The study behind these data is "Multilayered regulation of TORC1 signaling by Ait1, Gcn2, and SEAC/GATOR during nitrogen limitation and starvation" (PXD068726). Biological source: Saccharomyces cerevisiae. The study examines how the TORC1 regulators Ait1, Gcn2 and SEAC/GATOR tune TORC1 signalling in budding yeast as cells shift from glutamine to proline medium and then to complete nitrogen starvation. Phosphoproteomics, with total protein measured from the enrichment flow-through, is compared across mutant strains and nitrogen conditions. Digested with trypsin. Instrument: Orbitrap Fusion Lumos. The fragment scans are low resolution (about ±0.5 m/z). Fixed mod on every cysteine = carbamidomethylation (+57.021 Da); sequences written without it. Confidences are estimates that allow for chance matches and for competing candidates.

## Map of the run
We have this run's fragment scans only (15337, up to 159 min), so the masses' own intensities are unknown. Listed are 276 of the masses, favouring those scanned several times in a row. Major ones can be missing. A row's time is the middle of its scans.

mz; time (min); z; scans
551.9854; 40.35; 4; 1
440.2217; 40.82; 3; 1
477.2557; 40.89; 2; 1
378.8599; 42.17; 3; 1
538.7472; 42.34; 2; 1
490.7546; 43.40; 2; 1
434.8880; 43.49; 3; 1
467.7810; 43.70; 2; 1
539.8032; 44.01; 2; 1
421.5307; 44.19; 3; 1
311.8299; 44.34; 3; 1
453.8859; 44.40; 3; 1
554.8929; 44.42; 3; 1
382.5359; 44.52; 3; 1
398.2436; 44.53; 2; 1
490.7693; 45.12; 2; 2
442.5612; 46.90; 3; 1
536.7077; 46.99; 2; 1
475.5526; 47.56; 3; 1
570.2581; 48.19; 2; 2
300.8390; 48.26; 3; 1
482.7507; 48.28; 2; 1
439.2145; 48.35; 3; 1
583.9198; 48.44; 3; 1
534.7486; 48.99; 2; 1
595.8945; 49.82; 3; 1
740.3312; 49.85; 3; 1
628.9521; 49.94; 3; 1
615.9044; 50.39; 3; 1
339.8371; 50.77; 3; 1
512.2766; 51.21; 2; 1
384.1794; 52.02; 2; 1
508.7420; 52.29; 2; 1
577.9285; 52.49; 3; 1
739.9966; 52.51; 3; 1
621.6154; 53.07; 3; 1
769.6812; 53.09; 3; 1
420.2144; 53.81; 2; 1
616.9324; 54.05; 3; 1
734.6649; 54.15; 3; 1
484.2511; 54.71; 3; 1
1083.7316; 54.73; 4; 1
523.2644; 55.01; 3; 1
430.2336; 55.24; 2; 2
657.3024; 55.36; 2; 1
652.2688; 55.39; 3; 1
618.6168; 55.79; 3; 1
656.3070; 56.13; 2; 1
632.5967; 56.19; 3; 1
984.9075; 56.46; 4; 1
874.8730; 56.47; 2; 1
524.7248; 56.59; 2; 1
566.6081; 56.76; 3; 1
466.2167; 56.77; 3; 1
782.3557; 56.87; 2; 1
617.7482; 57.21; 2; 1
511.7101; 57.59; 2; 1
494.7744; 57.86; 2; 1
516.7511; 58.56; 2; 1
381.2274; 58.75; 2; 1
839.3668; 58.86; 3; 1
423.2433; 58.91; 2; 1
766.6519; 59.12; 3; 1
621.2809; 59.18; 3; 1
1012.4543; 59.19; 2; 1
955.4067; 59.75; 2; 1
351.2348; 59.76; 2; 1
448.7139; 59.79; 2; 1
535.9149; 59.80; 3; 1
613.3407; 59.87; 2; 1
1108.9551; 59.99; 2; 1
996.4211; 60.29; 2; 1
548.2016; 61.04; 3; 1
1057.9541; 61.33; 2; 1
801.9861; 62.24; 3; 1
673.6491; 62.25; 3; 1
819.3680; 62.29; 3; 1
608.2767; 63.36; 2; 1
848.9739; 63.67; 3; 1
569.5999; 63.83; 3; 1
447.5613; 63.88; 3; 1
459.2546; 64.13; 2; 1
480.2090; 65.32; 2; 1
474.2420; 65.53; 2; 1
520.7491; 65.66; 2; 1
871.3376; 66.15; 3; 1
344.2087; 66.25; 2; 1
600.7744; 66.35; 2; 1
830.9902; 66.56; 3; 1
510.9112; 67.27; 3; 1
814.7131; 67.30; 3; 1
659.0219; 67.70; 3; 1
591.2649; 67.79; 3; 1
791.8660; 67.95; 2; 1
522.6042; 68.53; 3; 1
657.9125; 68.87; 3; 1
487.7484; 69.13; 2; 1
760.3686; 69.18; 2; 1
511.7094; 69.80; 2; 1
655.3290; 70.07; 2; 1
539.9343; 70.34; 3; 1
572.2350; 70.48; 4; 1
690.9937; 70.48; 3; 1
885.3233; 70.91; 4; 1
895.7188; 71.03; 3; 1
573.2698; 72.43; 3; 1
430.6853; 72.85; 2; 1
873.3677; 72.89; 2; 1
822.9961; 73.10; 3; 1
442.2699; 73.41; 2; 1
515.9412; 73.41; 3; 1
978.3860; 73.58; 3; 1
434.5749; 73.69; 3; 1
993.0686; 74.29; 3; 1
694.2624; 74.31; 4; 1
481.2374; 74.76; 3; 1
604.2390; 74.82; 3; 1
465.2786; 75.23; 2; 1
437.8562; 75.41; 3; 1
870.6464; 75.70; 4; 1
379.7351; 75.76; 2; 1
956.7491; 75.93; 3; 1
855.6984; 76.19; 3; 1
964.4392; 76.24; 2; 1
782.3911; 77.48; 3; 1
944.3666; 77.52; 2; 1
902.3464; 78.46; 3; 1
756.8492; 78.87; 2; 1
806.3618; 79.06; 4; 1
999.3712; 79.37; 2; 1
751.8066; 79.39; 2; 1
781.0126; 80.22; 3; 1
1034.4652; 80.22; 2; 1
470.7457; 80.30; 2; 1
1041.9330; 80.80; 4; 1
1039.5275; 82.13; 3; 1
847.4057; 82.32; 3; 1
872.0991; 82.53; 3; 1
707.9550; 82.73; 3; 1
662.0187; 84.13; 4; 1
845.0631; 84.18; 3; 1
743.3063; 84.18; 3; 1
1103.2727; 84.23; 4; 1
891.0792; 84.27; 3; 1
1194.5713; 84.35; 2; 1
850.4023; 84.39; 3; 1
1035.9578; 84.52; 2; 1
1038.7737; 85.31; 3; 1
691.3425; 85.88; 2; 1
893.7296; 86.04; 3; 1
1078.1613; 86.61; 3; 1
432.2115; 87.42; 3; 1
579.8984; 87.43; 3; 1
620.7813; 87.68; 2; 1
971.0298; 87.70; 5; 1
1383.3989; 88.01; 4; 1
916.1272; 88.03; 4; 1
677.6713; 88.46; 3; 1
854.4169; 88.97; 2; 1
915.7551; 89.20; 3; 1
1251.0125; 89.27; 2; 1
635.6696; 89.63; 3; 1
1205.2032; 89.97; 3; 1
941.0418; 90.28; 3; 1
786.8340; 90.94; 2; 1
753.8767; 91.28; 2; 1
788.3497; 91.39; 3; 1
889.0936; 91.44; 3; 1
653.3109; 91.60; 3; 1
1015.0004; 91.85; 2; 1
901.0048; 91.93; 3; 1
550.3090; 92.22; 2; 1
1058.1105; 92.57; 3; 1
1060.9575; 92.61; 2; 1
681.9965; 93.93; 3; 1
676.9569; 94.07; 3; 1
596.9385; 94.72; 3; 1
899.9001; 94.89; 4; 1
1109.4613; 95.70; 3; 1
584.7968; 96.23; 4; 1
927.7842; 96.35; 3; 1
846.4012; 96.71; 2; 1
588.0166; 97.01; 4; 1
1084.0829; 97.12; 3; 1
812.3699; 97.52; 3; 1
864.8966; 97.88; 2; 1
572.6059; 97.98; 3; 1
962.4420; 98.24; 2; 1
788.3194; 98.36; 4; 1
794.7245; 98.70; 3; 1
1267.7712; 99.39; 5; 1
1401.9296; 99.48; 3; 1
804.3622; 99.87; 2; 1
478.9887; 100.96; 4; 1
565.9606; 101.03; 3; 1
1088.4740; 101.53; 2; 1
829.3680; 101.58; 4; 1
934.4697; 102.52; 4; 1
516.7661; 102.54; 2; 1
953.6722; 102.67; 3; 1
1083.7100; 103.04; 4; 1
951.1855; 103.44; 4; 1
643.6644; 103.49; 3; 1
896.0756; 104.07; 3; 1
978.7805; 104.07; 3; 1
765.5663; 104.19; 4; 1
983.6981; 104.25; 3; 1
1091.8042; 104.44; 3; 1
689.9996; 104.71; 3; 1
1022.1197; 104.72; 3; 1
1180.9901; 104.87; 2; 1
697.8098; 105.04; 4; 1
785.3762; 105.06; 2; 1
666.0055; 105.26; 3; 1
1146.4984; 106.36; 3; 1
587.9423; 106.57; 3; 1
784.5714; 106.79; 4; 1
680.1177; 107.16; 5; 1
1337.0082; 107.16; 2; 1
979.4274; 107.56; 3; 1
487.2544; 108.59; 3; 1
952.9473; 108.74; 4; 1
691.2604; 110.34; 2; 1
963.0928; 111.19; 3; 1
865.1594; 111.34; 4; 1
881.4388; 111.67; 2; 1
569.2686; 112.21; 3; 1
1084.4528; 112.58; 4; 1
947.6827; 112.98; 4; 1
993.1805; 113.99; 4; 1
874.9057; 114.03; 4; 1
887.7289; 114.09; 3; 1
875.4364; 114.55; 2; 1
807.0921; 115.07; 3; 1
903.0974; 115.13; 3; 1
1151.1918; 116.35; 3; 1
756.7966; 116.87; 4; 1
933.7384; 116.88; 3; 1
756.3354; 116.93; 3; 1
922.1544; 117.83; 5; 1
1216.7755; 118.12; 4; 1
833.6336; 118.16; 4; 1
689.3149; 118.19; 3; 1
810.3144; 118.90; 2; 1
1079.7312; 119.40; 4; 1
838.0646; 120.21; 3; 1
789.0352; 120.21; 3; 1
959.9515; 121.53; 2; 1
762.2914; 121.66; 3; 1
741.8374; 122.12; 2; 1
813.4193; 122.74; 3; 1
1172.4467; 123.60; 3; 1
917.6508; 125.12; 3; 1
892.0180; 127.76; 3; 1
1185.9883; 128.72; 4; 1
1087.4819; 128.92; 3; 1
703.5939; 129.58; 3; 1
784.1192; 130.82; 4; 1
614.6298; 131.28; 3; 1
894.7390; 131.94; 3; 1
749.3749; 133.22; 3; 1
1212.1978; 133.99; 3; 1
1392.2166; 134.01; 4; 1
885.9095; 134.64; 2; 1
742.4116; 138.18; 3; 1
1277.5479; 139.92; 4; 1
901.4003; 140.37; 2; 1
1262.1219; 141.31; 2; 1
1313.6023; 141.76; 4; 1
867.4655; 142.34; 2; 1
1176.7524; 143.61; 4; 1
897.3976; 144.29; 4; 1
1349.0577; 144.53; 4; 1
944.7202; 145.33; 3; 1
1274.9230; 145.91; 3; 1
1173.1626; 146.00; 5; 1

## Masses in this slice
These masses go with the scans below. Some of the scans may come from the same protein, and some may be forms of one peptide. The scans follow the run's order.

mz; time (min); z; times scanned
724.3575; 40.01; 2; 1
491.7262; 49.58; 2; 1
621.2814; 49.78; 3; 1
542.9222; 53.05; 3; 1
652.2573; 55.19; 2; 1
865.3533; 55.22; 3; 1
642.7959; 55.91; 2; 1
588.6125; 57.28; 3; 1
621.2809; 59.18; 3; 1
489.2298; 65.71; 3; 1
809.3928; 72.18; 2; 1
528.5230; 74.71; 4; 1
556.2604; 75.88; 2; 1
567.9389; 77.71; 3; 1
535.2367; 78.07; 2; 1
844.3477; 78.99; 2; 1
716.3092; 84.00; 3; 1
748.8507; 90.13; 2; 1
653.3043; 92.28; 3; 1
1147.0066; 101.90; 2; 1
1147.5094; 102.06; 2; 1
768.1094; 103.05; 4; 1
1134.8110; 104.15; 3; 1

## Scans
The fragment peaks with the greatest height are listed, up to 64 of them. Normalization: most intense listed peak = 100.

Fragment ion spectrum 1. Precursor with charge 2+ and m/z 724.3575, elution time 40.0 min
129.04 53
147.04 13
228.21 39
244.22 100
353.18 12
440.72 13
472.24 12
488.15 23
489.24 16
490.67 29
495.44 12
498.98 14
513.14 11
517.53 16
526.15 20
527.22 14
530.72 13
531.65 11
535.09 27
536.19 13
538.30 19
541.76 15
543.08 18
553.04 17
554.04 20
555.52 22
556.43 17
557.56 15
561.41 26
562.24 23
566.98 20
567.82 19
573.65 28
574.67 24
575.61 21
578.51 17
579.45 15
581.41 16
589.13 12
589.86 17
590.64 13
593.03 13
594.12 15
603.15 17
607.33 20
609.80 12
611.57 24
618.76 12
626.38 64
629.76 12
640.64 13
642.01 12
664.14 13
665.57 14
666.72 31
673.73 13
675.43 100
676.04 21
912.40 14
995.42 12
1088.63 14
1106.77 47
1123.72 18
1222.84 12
Explained peaks:
y1-H2O 129.04
y1 147.04
b2 228.21
y2 244.22
parent-H3PO4(2+) 675.43
b10-H3PO4 1106.77
Best candidate: KVSQESLHS[Phospho]QPK
Probability: 0.80
Could also be: KVS[Phospho]QESLHSQPK [0.10]
The site of the modification is ambiguous.

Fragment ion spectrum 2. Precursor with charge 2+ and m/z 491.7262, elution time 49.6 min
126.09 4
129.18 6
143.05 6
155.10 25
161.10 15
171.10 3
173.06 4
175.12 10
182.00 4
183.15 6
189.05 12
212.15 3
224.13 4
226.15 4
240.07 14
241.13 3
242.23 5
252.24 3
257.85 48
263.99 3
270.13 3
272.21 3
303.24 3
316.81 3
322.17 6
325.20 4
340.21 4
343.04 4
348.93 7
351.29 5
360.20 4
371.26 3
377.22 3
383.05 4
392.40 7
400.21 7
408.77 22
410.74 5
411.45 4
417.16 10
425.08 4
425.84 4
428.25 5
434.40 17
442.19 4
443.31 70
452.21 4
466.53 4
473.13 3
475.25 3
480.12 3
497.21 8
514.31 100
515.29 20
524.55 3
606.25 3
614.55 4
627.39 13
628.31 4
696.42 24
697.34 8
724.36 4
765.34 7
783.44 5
Explained peaks:
a2 161.10
b2-H2O 171.10
y1 175.12
b2 189.05
y4(2+) 257.85
y2 303.24
b4-H3PO4 371.26
y3-NH3 400.21
y3 417.16
y4-NH3 497.21
y4 514.31
y4 isotope 515.29
y5 627.39
y5 isotope 628.31
y6-H3PO4 696.42
y6-H3PO4 isotope 697.34
y7-H3PO4 783.44
Best candidate: TSS[Phospho]LPNQR
Probability: 0.95

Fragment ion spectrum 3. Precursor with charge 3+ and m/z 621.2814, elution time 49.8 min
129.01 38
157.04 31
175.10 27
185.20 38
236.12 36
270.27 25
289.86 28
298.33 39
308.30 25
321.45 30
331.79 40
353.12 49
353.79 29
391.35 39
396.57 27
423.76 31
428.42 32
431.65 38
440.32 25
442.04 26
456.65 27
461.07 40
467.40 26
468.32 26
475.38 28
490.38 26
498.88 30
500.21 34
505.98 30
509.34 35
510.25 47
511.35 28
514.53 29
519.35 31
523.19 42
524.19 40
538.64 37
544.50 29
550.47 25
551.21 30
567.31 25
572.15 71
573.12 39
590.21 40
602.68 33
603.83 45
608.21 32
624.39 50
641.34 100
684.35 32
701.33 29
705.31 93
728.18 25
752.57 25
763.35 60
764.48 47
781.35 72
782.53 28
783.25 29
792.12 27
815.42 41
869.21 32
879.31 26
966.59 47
Explained peaks:
a1 129.01
y1-H2O 157.04
y1 175.10
b2 270.27
y4 461.07
y5 608.21
b13(2+) or b7-H3PO4 701.33
y6 705.31
y7 792.12
y8 879.31
y9 966.59
Best candidate: RLSTSSS[Phospho]PSSSPM[Oxidation]SAQR
Probability: 0.25
Could also be: RLSTS[Phospho]SSPSSSPM[Oxidation]SAQR [0.20]; RLS[Phospho]TSSSPSSSPM[Oxidation]SAQR [0.20]; RLSTSS[Phospho]SPSSSPM[Oxidation]SAQR [0.20]; none of these [0.15]
The site of the modification is ambiguous.

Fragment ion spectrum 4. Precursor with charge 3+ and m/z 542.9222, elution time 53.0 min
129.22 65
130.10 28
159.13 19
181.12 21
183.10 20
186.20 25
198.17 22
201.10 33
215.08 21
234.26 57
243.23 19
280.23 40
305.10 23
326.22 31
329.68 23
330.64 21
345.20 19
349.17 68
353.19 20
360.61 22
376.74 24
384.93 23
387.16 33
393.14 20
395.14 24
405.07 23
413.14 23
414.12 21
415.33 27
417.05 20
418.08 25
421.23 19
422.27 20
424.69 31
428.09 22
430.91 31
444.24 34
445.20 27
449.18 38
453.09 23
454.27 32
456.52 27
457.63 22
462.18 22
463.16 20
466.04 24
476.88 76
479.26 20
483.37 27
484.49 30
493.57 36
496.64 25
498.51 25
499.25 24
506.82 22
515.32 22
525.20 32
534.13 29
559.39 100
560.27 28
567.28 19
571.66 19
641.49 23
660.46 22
Explained peaks:
y1-H2O 129.22
y2 234.26
y5(2+) 280.23
y3 349.17
b7-H3PO4(2+) 384.93
b3 387.16
y8(2+) 424.69
y4 462.18
b8(2+) or b4 484.49
y5 559.39
y5 isotope 560.27
y6 660.46
Best candidate: TERPQS[Phospho]STTPIDSK
Probability: 0.60
Could also be: TERPQSS[Phospho]TTPIDSK [0.25]; TERPQSST[Phospho]TPIDSK [0.05]; T[Phospho]ERPQSSTTPIDSK [0.05]
The site of the modification is ambiguous.

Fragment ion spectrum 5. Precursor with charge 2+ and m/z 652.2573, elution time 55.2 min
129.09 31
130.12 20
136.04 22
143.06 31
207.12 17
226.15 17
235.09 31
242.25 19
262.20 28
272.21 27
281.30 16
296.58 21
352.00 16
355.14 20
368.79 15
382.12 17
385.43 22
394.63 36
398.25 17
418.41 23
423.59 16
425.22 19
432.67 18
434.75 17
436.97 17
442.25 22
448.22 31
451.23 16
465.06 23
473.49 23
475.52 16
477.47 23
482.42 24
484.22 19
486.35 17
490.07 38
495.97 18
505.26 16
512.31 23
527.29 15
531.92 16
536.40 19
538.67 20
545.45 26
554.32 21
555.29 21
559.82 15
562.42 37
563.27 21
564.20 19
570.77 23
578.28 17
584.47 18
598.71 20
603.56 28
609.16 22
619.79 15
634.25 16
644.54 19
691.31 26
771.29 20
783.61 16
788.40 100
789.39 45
Explained peaks:
a2 207.12
b2 235.09
y2 262.20
y7(2+) 394.63
y4 448.22
y5 562.42
y6 691.31
y7 788.40
y7 isotope 789.39
Best candidate: FSS[Phospho]NPENGESR
Probability: 0.95
Could also be: FS[Phospho]SNPENGESR [0.05]
The site of the modification is ambiguous.

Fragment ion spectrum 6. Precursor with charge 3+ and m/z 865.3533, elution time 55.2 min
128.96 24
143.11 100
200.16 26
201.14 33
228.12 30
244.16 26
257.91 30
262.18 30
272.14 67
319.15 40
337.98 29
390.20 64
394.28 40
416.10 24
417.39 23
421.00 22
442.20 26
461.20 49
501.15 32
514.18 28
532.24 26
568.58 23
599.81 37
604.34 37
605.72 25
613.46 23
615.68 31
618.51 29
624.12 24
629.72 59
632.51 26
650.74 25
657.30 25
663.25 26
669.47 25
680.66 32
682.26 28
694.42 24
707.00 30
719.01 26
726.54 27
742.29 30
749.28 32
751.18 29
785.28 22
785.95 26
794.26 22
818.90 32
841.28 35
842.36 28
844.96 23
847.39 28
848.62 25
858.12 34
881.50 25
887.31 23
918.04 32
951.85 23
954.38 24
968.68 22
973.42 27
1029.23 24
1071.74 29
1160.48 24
Explained peaks: no ion series assigned
Best candidate: unidentified

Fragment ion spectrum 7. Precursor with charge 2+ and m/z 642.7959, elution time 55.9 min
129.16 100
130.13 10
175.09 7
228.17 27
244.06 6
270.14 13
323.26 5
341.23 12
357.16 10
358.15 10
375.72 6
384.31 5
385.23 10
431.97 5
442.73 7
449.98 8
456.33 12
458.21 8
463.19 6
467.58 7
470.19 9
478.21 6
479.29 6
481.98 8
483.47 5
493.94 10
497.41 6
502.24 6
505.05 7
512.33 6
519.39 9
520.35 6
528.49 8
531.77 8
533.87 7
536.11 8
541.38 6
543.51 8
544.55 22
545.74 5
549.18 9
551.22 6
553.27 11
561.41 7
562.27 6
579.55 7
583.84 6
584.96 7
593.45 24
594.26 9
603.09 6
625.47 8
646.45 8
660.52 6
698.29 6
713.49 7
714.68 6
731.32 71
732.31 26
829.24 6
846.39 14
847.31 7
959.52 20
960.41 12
Explained peaks:
y1-H2O 129.16
b2 228.17
y2-H2O 244.06
b3-H2O 323.26
b3 341.23
b4 456.33
y5-H3PO4 519.39
y10-H3PO4(2+) 544.55
b5 553.27
y10(2+) 593.45
y7-H3PO4 731.32
y7 829.24
y8-H3PO4 846.39
y8-H3PO4 isotope 847.31
y9-H3PO4 959.52
y9-H3PO4 isotope 960.41
Best candidate: VKIDPDS[Phospho]STDK
Probability: 0.40
Could also be: VKIDPDSST[Phospho]DK [0.30]; VKIDPDSS[Phospho]TDK [0.25]
The site of the modification is ambiguous.

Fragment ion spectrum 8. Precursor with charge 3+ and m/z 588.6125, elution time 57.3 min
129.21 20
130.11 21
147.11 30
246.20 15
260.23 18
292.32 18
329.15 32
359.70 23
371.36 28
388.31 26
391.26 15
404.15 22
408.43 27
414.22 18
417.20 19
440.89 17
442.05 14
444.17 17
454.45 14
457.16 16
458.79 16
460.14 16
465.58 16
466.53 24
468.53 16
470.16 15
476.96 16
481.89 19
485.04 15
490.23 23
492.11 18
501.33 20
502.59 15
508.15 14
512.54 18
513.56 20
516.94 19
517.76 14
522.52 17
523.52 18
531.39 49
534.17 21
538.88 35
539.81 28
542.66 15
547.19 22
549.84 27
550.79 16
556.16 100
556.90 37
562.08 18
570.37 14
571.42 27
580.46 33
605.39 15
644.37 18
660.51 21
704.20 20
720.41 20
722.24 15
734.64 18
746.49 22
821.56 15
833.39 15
Explained peaks:
a1 or y1-H2O 129.21
y1 147.11
y2 260.23
b5-H3PO4(2+) 292.32
y8(2+) or b7-H3PO4(2+) 417.20
b7(2+) 466.53
b9-H3PO4(2+) 531.39
parent-H3PO4(3+) 556.16
b9(2+) 580.46
y6 605.39
b12-H3PO4(2+) 660.51
y7 720.41
y8 833.39
Best candidate: RRSS[Phospho]NYSLDGSNSLK
Probability: 0.40
Could also be: RRS[Phospho]SNYSLDGSNSLK [0.35]; RRSSNYS[Phospho]LDGSNSLK [0.20]
The site of the modification is ambiguous.

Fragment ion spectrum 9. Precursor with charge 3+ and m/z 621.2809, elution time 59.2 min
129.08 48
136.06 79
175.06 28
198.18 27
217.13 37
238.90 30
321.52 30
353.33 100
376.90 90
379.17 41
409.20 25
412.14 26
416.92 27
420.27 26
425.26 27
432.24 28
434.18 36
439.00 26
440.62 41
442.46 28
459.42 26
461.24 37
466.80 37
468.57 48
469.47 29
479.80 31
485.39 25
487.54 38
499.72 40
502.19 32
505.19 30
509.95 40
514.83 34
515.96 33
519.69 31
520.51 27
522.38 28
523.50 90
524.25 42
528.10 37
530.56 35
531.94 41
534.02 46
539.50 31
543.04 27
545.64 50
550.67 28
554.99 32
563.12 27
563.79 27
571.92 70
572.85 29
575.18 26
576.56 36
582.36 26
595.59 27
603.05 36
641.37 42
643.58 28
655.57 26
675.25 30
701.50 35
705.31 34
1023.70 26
Explained peaks:
a1 129.08
y1 175.06
y6(2+) 353.33
y8(2+) 440.62
y4 461.24
b11-H3PO4(2+) 530.56
b13(2+) 701.50
y6 705.31
Best candidate: RLSTSSS[Phospho]PSSSPM[Oxidation]SAQR
Probability: 0.40
Could also be: RLSTSS[Phospho]SPSSSPM[Oxidation]SAQR [0.15]; RLSTSSSPSSS[Phospho]PM[Oxidation]SAQR [0.10]; RLS[Phospho]TSSSPSSSPM[Oxidation]SAQR [0.05]; none of these [0.30]
The site of the modification is ambiguous.

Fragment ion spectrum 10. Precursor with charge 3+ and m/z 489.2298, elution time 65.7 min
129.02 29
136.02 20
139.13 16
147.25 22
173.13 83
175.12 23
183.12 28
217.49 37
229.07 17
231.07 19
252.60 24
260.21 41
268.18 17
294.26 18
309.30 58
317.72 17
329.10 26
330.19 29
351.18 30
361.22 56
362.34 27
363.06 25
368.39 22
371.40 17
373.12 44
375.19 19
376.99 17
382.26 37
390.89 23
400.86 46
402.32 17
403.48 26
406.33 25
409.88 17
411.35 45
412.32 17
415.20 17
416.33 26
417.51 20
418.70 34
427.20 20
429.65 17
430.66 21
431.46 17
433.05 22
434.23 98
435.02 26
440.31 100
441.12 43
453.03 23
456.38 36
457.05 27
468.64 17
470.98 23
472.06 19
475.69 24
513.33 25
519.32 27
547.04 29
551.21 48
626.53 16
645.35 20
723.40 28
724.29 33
Explained peaks:
a1 or y1-H2O 129.02
y1 147.25
b3(2+) 231.07
b2 294.26
y3 373.12
y7(2+) 411.35
b4-H3PO4 434.23
y5-H3PO4 513.33
b5 645.35
y6 724.29
Best candidate: RHS[Phospho]AIPLGT[Phospho]PEK
Probability: 0.99

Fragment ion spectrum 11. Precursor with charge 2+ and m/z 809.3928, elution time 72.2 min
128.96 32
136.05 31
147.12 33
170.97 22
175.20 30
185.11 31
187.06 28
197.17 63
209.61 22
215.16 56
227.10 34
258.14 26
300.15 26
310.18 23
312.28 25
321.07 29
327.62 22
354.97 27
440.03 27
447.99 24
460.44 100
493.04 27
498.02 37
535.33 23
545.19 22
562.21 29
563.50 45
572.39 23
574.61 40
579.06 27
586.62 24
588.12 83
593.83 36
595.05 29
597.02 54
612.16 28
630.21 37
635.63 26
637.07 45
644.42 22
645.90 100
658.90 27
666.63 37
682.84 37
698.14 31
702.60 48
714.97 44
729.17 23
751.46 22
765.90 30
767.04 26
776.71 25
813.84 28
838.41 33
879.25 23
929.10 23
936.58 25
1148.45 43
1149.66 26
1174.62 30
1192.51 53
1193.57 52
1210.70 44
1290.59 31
Explained peaks:
y1 175.20
a2 187.06
b2-H2O 197.17
b2 215.16
a3 300.15
b3-H2O 310.18
y4 460.44
b12-H3PO4(2+) 630.21
y11(2+) 645.90
y12(2+) 702.60
y8-H3PO4 838.41
y8 936.58
y10 1193.57
y11 1290.59
Best candidate: LTIPEQAHTS[Phospho]PTSR
Probability: 0.85
Could also be: LTIPEQAHT[Phospho]SPTSR [0.10]
The site of the modification is ambiguous.

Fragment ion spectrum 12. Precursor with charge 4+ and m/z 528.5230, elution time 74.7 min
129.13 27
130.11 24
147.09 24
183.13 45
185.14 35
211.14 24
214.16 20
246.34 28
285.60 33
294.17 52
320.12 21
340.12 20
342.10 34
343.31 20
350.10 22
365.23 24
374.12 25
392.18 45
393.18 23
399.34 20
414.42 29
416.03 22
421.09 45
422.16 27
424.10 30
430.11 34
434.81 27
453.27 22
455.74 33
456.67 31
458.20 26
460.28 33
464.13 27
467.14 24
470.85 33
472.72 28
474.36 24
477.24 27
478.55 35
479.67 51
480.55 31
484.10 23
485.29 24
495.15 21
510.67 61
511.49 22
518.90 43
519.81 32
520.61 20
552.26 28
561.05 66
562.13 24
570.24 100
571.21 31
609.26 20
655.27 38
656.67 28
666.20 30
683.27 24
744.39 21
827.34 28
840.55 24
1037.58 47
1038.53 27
Explained peaks:
a1 129.13
b2 214.16
b5(2+) 285.60
b3 342.10
y7(2+) 414.42
y12(3+) 477.24
b5-H2O 552.26
b5 570.24
b5 isotope 571.21
y5 655.27
b6 683.27
y7 827.34
y9 1037.58
y9 isotope 1038.53
Best candidate: RGQNNIPLT[Phospho]PLATNTHQR
Probability: 0.99

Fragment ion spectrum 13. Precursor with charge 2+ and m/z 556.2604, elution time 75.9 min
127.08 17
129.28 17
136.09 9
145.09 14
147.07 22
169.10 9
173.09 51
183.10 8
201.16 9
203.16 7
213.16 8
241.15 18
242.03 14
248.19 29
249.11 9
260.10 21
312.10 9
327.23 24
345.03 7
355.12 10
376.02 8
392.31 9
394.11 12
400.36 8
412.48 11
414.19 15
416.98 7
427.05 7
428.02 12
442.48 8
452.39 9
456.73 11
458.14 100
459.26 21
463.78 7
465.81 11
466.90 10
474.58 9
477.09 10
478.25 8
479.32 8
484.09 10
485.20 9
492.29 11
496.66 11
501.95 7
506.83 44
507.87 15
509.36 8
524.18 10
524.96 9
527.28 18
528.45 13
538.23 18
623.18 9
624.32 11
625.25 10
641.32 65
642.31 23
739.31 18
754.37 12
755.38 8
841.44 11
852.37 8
Explained peaks:
a2 145.09
y1 147.07
b2 173.09
y2 248.19
b3 260.10
a4 345.03
b4-H2O 355.12
y4 458.14
y4 isotope 459.26
parent-H3PO4(2+) 506.83
y5-H3PO4 527.28
y5 625.25
y6-H3PO4 641.32
y6-H3PO4 isotope 642.31
y6 739.31
y7-H3PO4 754.37
y8-H3PO4 841.44
y7 852.37
Best candidate: GDSLNS[Phospho]PLTK
Probability: 0.98

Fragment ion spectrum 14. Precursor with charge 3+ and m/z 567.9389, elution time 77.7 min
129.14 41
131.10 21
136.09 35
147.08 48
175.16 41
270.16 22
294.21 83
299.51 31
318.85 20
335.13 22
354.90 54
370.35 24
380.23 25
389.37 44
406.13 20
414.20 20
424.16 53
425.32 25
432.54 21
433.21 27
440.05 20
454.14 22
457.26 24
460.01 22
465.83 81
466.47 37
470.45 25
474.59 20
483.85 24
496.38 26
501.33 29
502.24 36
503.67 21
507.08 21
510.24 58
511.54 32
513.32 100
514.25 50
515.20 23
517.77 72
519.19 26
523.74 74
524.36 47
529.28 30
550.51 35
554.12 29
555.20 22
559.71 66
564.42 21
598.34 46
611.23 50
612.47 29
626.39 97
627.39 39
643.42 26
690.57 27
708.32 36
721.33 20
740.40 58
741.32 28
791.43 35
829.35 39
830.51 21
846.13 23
Explained peaks:
y1-H2O 129.14
y1 147.08
b2 270.16
y2 294.21
b7(2+) 414.20
y4 510.24
b4 513.32
y5 611.23
b5 626.39
b5 isotope 627.39
y11-H2O(2+) 643.42
y6 708.32
b6 740.40
b6 isotope 741.32
Best candidate: LRENLNSS[Phospho]PTSEFK
Probability: 0.85
Could also be: LRENLNS[Phospho]SPTSEFK [0.10]
The site of the modification is ambiguous.

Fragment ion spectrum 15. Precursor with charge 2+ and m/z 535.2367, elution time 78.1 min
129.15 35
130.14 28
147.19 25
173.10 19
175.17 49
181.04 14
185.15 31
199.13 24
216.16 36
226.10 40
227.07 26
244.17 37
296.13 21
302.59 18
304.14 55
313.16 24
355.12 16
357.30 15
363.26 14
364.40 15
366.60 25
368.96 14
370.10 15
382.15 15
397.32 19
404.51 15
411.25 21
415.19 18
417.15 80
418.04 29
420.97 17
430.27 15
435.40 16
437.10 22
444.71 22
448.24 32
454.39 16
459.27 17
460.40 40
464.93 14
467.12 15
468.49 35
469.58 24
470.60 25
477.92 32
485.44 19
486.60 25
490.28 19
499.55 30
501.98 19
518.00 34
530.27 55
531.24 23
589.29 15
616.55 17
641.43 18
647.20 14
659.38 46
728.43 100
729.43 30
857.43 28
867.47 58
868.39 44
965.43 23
Explained peaks:
y1 175.17
a2 216.16
b2-H2O 226.10
b2 244.17
y2 304.14
b3-H3PO4 313.16
b3 411.25
y3 417.15
y3 isotope 418.04
y4 530.27
y4 isotope 531.24
y5 659.38
y6-H3PO4 728.43
y6-H3PO4 isotope 729.43
y7-H3PO4 857.43
Best candidate: NES[Phospho]EILER
Probability: 0.99

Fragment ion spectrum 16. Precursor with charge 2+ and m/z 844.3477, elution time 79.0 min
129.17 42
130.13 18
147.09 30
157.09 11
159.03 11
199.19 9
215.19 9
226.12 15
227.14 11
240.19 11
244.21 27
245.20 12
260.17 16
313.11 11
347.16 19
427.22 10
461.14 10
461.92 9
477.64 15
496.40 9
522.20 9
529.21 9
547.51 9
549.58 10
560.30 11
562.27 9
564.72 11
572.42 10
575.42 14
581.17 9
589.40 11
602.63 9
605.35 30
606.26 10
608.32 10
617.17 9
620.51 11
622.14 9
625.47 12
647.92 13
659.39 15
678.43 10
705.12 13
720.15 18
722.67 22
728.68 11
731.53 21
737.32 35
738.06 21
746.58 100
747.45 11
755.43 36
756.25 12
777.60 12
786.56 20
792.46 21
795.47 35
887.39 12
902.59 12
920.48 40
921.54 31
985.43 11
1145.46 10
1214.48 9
Explained peaks:
a1 129.17
y1 147.09
b2-H2O 226.12
b2 244.21
y2 260.17
b3-H3PO4 313.11
y3 347.16
b4-H3PO4 427.22
y4 or y9(2+) 461.14
y6 605.35
y6 isotope 606.26
parent-H3PO4(2+) 795.47
y9 920.48
b8-H3PO4 985.43
y10-H2O 1145.46
Best candidate: RSS[Phospho]NY[Phospho]SLDGSNSLK
Probability: 0.55
Could also be: RS[Phospho]SNY[Phospho]SLDGSNSLK [0.20]; RSS[Phospho]NYS[Phospho]LDGSNSLK [0.10]; RSSNY[Phospho]S[Phospho]LDGSNSLK [0.05]
The site of the modification is ambiguous.

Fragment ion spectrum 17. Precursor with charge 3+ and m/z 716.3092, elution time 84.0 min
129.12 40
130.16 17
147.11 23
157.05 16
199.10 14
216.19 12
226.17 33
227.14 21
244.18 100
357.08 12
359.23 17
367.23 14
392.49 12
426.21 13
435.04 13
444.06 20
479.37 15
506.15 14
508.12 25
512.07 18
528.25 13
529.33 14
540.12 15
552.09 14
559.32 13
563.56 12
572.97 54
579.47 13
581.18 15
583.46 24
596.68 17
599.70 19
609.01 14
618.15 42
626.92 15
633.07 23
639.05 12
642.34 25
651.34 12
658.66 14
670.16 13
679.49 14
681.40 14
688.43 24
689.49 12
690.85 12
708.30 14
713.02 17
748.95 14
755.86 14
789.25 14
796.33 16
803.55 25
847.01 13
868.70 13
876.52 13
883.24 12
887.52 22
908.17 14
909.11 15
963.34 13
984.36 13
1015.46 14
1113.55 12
Explained peaks:
y1-H2O 129.12
y1 147.11
a2 216.19
y2-H2O or b2-H2O 226.17
y2 or b2 244.18
y3 or b3 359.23
b5 559.32
b6-H3PO4 642.34
b13-H3PO4(2+) 681.40
y6 688.43
y6 isotope 689.49
y8 876.52
b8 984.36
b9-H3PO4 1015.46
b9 1113.55
Best candidate: KDDSIT[Phospho]EDEASSTDLTDPK
Probability: 0.65
Could also be: KDDS[Phospho]ITEDEASSTDLTDPK [0.35]
The site of the modification is ambiguous.

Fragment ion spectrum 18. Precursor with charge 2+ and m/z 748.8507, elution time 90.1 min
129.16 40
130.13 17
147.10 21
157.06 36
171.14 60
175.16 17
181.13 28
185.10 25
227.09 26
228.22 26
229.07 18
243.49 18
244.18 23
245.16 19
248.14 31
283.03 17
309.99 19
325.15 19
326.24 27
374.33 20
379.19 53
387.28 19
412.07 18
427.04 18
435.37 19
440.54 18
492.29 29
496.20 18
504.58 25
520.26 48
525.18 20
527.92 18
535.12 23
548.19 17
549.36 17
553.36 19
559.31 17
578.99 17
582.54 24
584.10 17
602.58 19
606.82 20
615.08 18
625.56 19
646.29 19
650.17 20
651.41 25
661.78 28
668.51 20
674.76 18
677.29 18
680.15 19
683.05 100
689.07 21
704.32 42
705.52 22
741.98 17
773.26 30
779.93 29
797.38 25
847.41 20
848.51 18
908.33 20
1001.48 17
Explained peaks:
y1-H2O 129.16
y1 147.10
b2 171.14
y2 248.14
y3 379.19
y4 492.29
y6 704.32
y6 isotope 705.52
y9-H3PO4 1001.48
Best candidate: VALNNNS[Phospho]PDIMTK
Probability: 0.99

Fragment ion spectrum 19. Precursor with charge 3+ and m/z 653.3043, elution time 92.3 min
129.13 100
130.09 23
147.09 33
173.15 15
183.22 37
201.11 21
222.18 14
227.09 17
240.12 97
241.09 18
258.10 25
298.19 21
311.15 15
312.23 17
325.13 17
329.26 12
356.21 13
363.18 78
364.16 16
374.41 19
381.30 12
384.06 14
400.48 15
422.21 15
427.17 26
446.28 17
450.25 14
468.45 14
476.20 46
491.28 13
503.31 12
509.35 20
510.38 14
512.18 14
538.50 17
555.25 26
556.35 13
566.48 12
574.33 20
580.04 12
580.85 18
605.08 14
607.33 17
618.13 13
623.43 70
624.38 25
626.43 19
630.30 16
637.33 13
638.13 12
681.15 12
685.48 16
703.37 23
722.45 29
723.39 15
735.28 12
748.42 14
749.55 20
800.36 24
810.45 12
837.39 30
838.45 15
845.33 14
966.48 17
Explained peaks:
y1-H2O 129.13
y1 147.09
b2-H2O 240.12
b2 258.10
y5(2+) 312.23
y3 363.18
y3 isotope 364.16
b4-H2O 450.25
y4 476.20
b9-H3PO4(2+) 512.18
y5 623.43
y5 isotope 624.38
y6 722.45
y6 isotope 723.39
b13-H3PO4(2+) 749.55
y7 837.39
y7 isotope 838.45
y8 966.48
Best candidate: EKPLNS[Phospho]DQEDVFISEK
Probability: 0.98

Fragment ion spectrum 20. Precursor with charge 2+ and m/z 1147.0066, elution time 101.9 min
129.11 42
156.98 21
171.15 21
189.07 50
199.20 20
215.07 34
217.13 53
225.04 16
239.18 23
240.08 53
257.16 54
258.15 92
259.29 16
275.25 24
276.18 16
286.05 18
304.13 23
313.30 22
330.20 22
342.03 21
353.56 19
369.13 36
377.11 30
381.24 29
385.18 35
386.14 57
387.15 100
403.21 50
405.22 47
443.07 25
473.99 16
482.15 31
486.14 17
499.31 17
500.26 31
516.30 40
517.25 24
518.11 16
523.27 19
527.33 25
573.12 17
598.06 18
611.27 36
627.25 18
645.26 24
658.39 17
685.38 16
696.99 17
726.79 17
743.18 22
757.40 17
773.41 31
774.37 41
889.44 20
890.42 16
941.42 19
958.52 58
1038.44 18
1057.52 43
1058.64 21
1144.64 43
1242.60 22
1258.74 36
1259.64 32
Explained peaks:
y1-H2O 129.11
b2-H2O 171.15
b2 189.07
y2-H2O 257.16
b3-H2O or y2-NH3 258.15
y2 275.25
a4 377.11
y3-H2O 385.18
y3-NH3 386.14
b4-H2O 387.15
y3 403.21
b4 405.22
y4-NH3 499.31
b5-H2O 500.26
y4 516.30
y5-H2O 627.25
y5 645.26
b7-H2O 658.39
y6-NH3 757.40
b8-NH3 773.41
y6 774.37
y7 889.44
y8-H3PO4 958.52
y8-H2O 1038.44
y9-H3PO4 1057.52
y9-H3PO4 isotope 1058.64
y10-H3PO4 1144.64
y10 1242.60
Best candidate: TSSEISANFNSVS[Phospho]DEELQQK
Probability: 0.95

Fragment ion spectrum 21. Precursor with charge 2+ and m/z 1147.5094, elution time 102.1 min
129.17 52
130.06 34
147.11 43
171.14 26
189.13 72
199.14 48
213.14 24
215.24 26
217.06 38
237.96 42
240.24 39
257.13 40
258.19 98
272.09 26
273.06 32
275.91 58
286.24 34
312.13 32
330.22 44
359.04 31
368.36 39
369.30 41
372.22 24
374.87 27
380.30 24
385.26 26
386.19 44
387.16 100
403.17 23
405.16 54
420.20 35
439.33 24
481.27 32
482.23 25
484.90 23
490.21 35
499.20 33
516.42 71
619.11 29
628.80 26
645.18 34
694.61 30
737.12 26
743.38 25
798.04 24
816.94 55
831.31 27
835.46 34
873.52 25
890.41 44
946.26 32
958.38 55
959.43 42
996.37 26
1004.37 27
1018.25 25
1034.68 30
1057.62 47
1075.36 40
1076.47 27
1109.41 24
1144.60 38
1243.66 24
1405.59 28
Explained peaks:
y1 147.11
b2-H2O 171.14
b2 189.13
y2-H2O 257.13
b3-H2O or y2-NH3 258.19
y3-H2O 385.26
b4-H2O 387.16
y3 403.17
b4 405.16
a5 490.21
y4 516.42
y12-H2O(2+) 743.38
y8-H3PO4 958.38
y8-H3PO4 isotope 959.43
y10-H3PO4 1144.60
y12-H3PO4 1405.59
Best candidate: TSSEISANFNSVS[Phospho]DEELQQK isolated at M+1
Probability: 0.85
Could also be: TSSEISANFNS[Phospho]VSDEELQQK isolated at M+1 [0.10]
The site of the modification is ambiguous.

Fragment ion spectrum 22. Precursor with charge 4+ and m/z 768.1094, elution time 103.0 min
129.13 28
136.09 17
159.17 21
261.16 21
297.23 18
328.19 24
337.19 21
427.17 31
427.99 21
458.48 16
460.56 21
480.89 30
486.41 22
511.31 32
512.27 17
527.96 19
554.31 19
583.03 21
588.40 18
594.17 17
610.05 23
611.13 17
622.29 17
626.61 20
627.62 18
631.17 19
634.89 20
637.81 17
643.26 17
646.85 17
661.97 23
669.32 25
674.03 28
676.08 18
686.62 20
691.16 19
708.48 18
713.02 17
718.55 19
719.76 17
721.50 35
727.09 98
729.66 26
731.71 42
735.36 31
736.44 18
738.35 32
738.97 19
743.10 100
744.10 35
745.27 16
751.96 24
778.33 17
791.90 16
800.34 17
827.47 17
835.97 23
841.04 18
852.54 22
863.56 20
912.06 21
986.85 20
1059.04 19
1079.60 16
Explained peaks:
y1-H2O 129.13
y2 261.16
y7(2+) 427.17
y4 511.31
b5 594.17
b6 708.48
y6 738.35
y7 852.54
y9 1079.60
Best candidate: QEQAHNET[Phospho]ADNTSLLEENLNNIHINK
Probability: 0.35
Could also be: QEQAHNETADNTS[Phospho]LLEENLNNIHINK [0.30]; QEQAHNETADNT[Phospho]SLLEENLNNIHINK [0.25]
The site of the modification is ambiguous.

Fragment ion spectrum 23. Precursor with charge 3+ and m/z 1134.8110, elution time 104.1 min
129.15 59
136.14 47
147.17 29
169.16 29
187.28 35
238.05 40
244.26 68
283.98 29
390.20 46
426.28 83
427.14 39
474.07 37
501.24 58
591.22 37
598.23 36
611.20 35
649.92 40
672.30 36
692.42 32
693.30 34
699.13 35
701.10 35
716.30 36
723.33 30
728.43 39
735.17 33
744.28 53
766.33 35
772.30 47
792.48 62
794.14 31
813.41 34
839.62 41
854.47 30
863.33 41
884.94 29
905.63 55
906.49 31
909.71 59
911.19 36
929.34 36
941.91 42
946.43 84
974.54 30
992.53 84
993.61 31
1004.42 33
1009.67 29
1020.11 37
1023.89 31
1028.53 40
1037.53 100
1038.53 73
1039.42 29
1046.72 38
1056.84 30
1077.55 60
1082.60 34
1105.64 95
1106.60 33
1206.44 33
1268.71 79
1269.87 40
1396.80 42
Explained peaks:
imm Y 136.14
a2 147.17
y3 390.20
b8 772.30
y7 792.48
b16-H3PO4(2+) 813.41
y8 905.63
y8 isotope 906.49
b17(2+) 911.19
b10 or b18(2+) 946.43
y9-H2O 974.54
y9 992.53
y9 isotope 993.61
b11 1077.55
y10 1105.64
y10 isotope 1106.60
y11 1268.71
y11 isotope 1269.87
y13 1396.80
Best candidate: SSGSSNHDSSMYSDNS[Phospho]PANGAYLSLTTAENTR isolated at M+1
Probability: 0.55
Could also be: SSGSSNHDSSMYS[Phospho]DNSPANGAYLSLTTAENTR isolated at M+1 [0.25]; none of these [0.20]
The site of the modification is ambiguous.

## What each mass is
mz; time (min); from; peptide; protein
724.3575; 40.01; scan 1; KVSQESLHS[Phospho]QPK (site uncertain); SEG1
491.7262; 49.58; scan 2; TSS[Phospho]LPNQR; SEG1
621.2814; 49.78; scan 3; RLSTSSS[Phospho]PSSSPM[Oxidation]SAQR (site uncertain); RTS3
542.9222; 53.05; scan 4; TERPQS[Phospho]STTPIDSK (site uncertain); CMP2
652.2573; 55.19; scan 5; FSS[Phospho]NPENGESR (site uncertain); SEG1
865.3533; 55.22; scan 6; not assigned; -
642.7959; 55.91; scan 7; VKIDPDS[Phospho]STDK (site uncertain); POL1
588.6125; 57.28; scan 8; RRSS[Phospho]NYSLDGSNSLK (site uncertain); RTS3
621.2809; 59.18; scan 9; RLSTSSS[Phospho]PSSSPM[Oxidation]SAQR (only a guess); RTS3, if the peptide is right
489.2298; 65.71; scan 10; RHS[Phospho]AIPLGT[Phospho]PEK; SEG1
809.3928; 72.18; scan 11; LTIPEQAHTS[Phospho]PTSR (site uncertain); KIN2
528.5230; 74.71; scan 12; RGQNNIPLT[Phospho]PLATNTHQR; KIN2
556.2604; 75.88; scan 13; GDSLNS[Phospho]PLTK; SEG1
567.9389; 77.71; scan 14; LRENLNSS[Phospho]PTSEFK (site uncertain); POL1
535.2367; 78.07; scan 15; NES[Phospho]EILER; KIN2
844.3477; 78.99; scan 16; RSS[Phospho]NY[Phospho]SLDGSNSLK (site uncertain); RTS3
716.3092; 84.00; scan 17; KDDSIT[Phospho]EDEASSTDLTDPK (site uncertain); NST1
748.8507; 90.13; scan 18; VALNNNS[Phospho]PDIMTK; KIN2
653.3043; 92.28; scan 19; EKPLNS[Phospho]DQEDVFISEK; SEG1
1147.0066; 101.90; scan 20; TSSEISANFNSVS[Phospho]DEELQQK; NST1
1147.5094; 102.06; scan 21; TSSEISANFNSVS[Phospho]DEELQQK isolated at M+1 (site uncertain); NST1
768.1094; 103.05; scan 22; QEQAHNET[Phospho]ADNTSLLEENLNNIHINK (site uncertain); NST1
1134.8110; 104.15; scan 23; SSGSSNHDSSMYSDNS[Phospho]PANGAYLSLTTAENTR isolated at M+1 (uncertain); SEG1, if the peptide is right

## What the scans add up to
- Scans 1, 2, 5, 10, 13 and 19: 6 peptides of Eisosome protein SEG1 (SEG1, Q04279). These scans cover residues 95-104, 116-123, 233-244, 347-362, 667-678 and 921-931 of its 960 residues. Scan 23 may belong here too.
- Scans 3, 8 and 16: 3 peptides of Protein phosphatase type 2A regulatory subunit RTS3 (RTS3, P53289). These scans cover residues 45-61 and 235-249 of its 263 residues. Scan 9 may belong here too.
- Scans 7 and 14: 2 peptides of DNA polymerase alpha catalytic subunit A (POL1, P13382). These scans cover residues 163-176 and 198-208 of its 1468 residues.
- Scans 11, 12, 15 and 18: 4 peptides of Serine/threonine-protein kinase KIN2 (KIN2, P13186). These scans cover residues 149-156, 543-555, 600-613 and 1023-1040 of its 1147 residues.
- Scans 17, 20, 21 and 22: 3 peptides of Stress response protein NST1 (NST1, P53935). These scans cover residues 228-273 and 335-353 of its 1240 residues.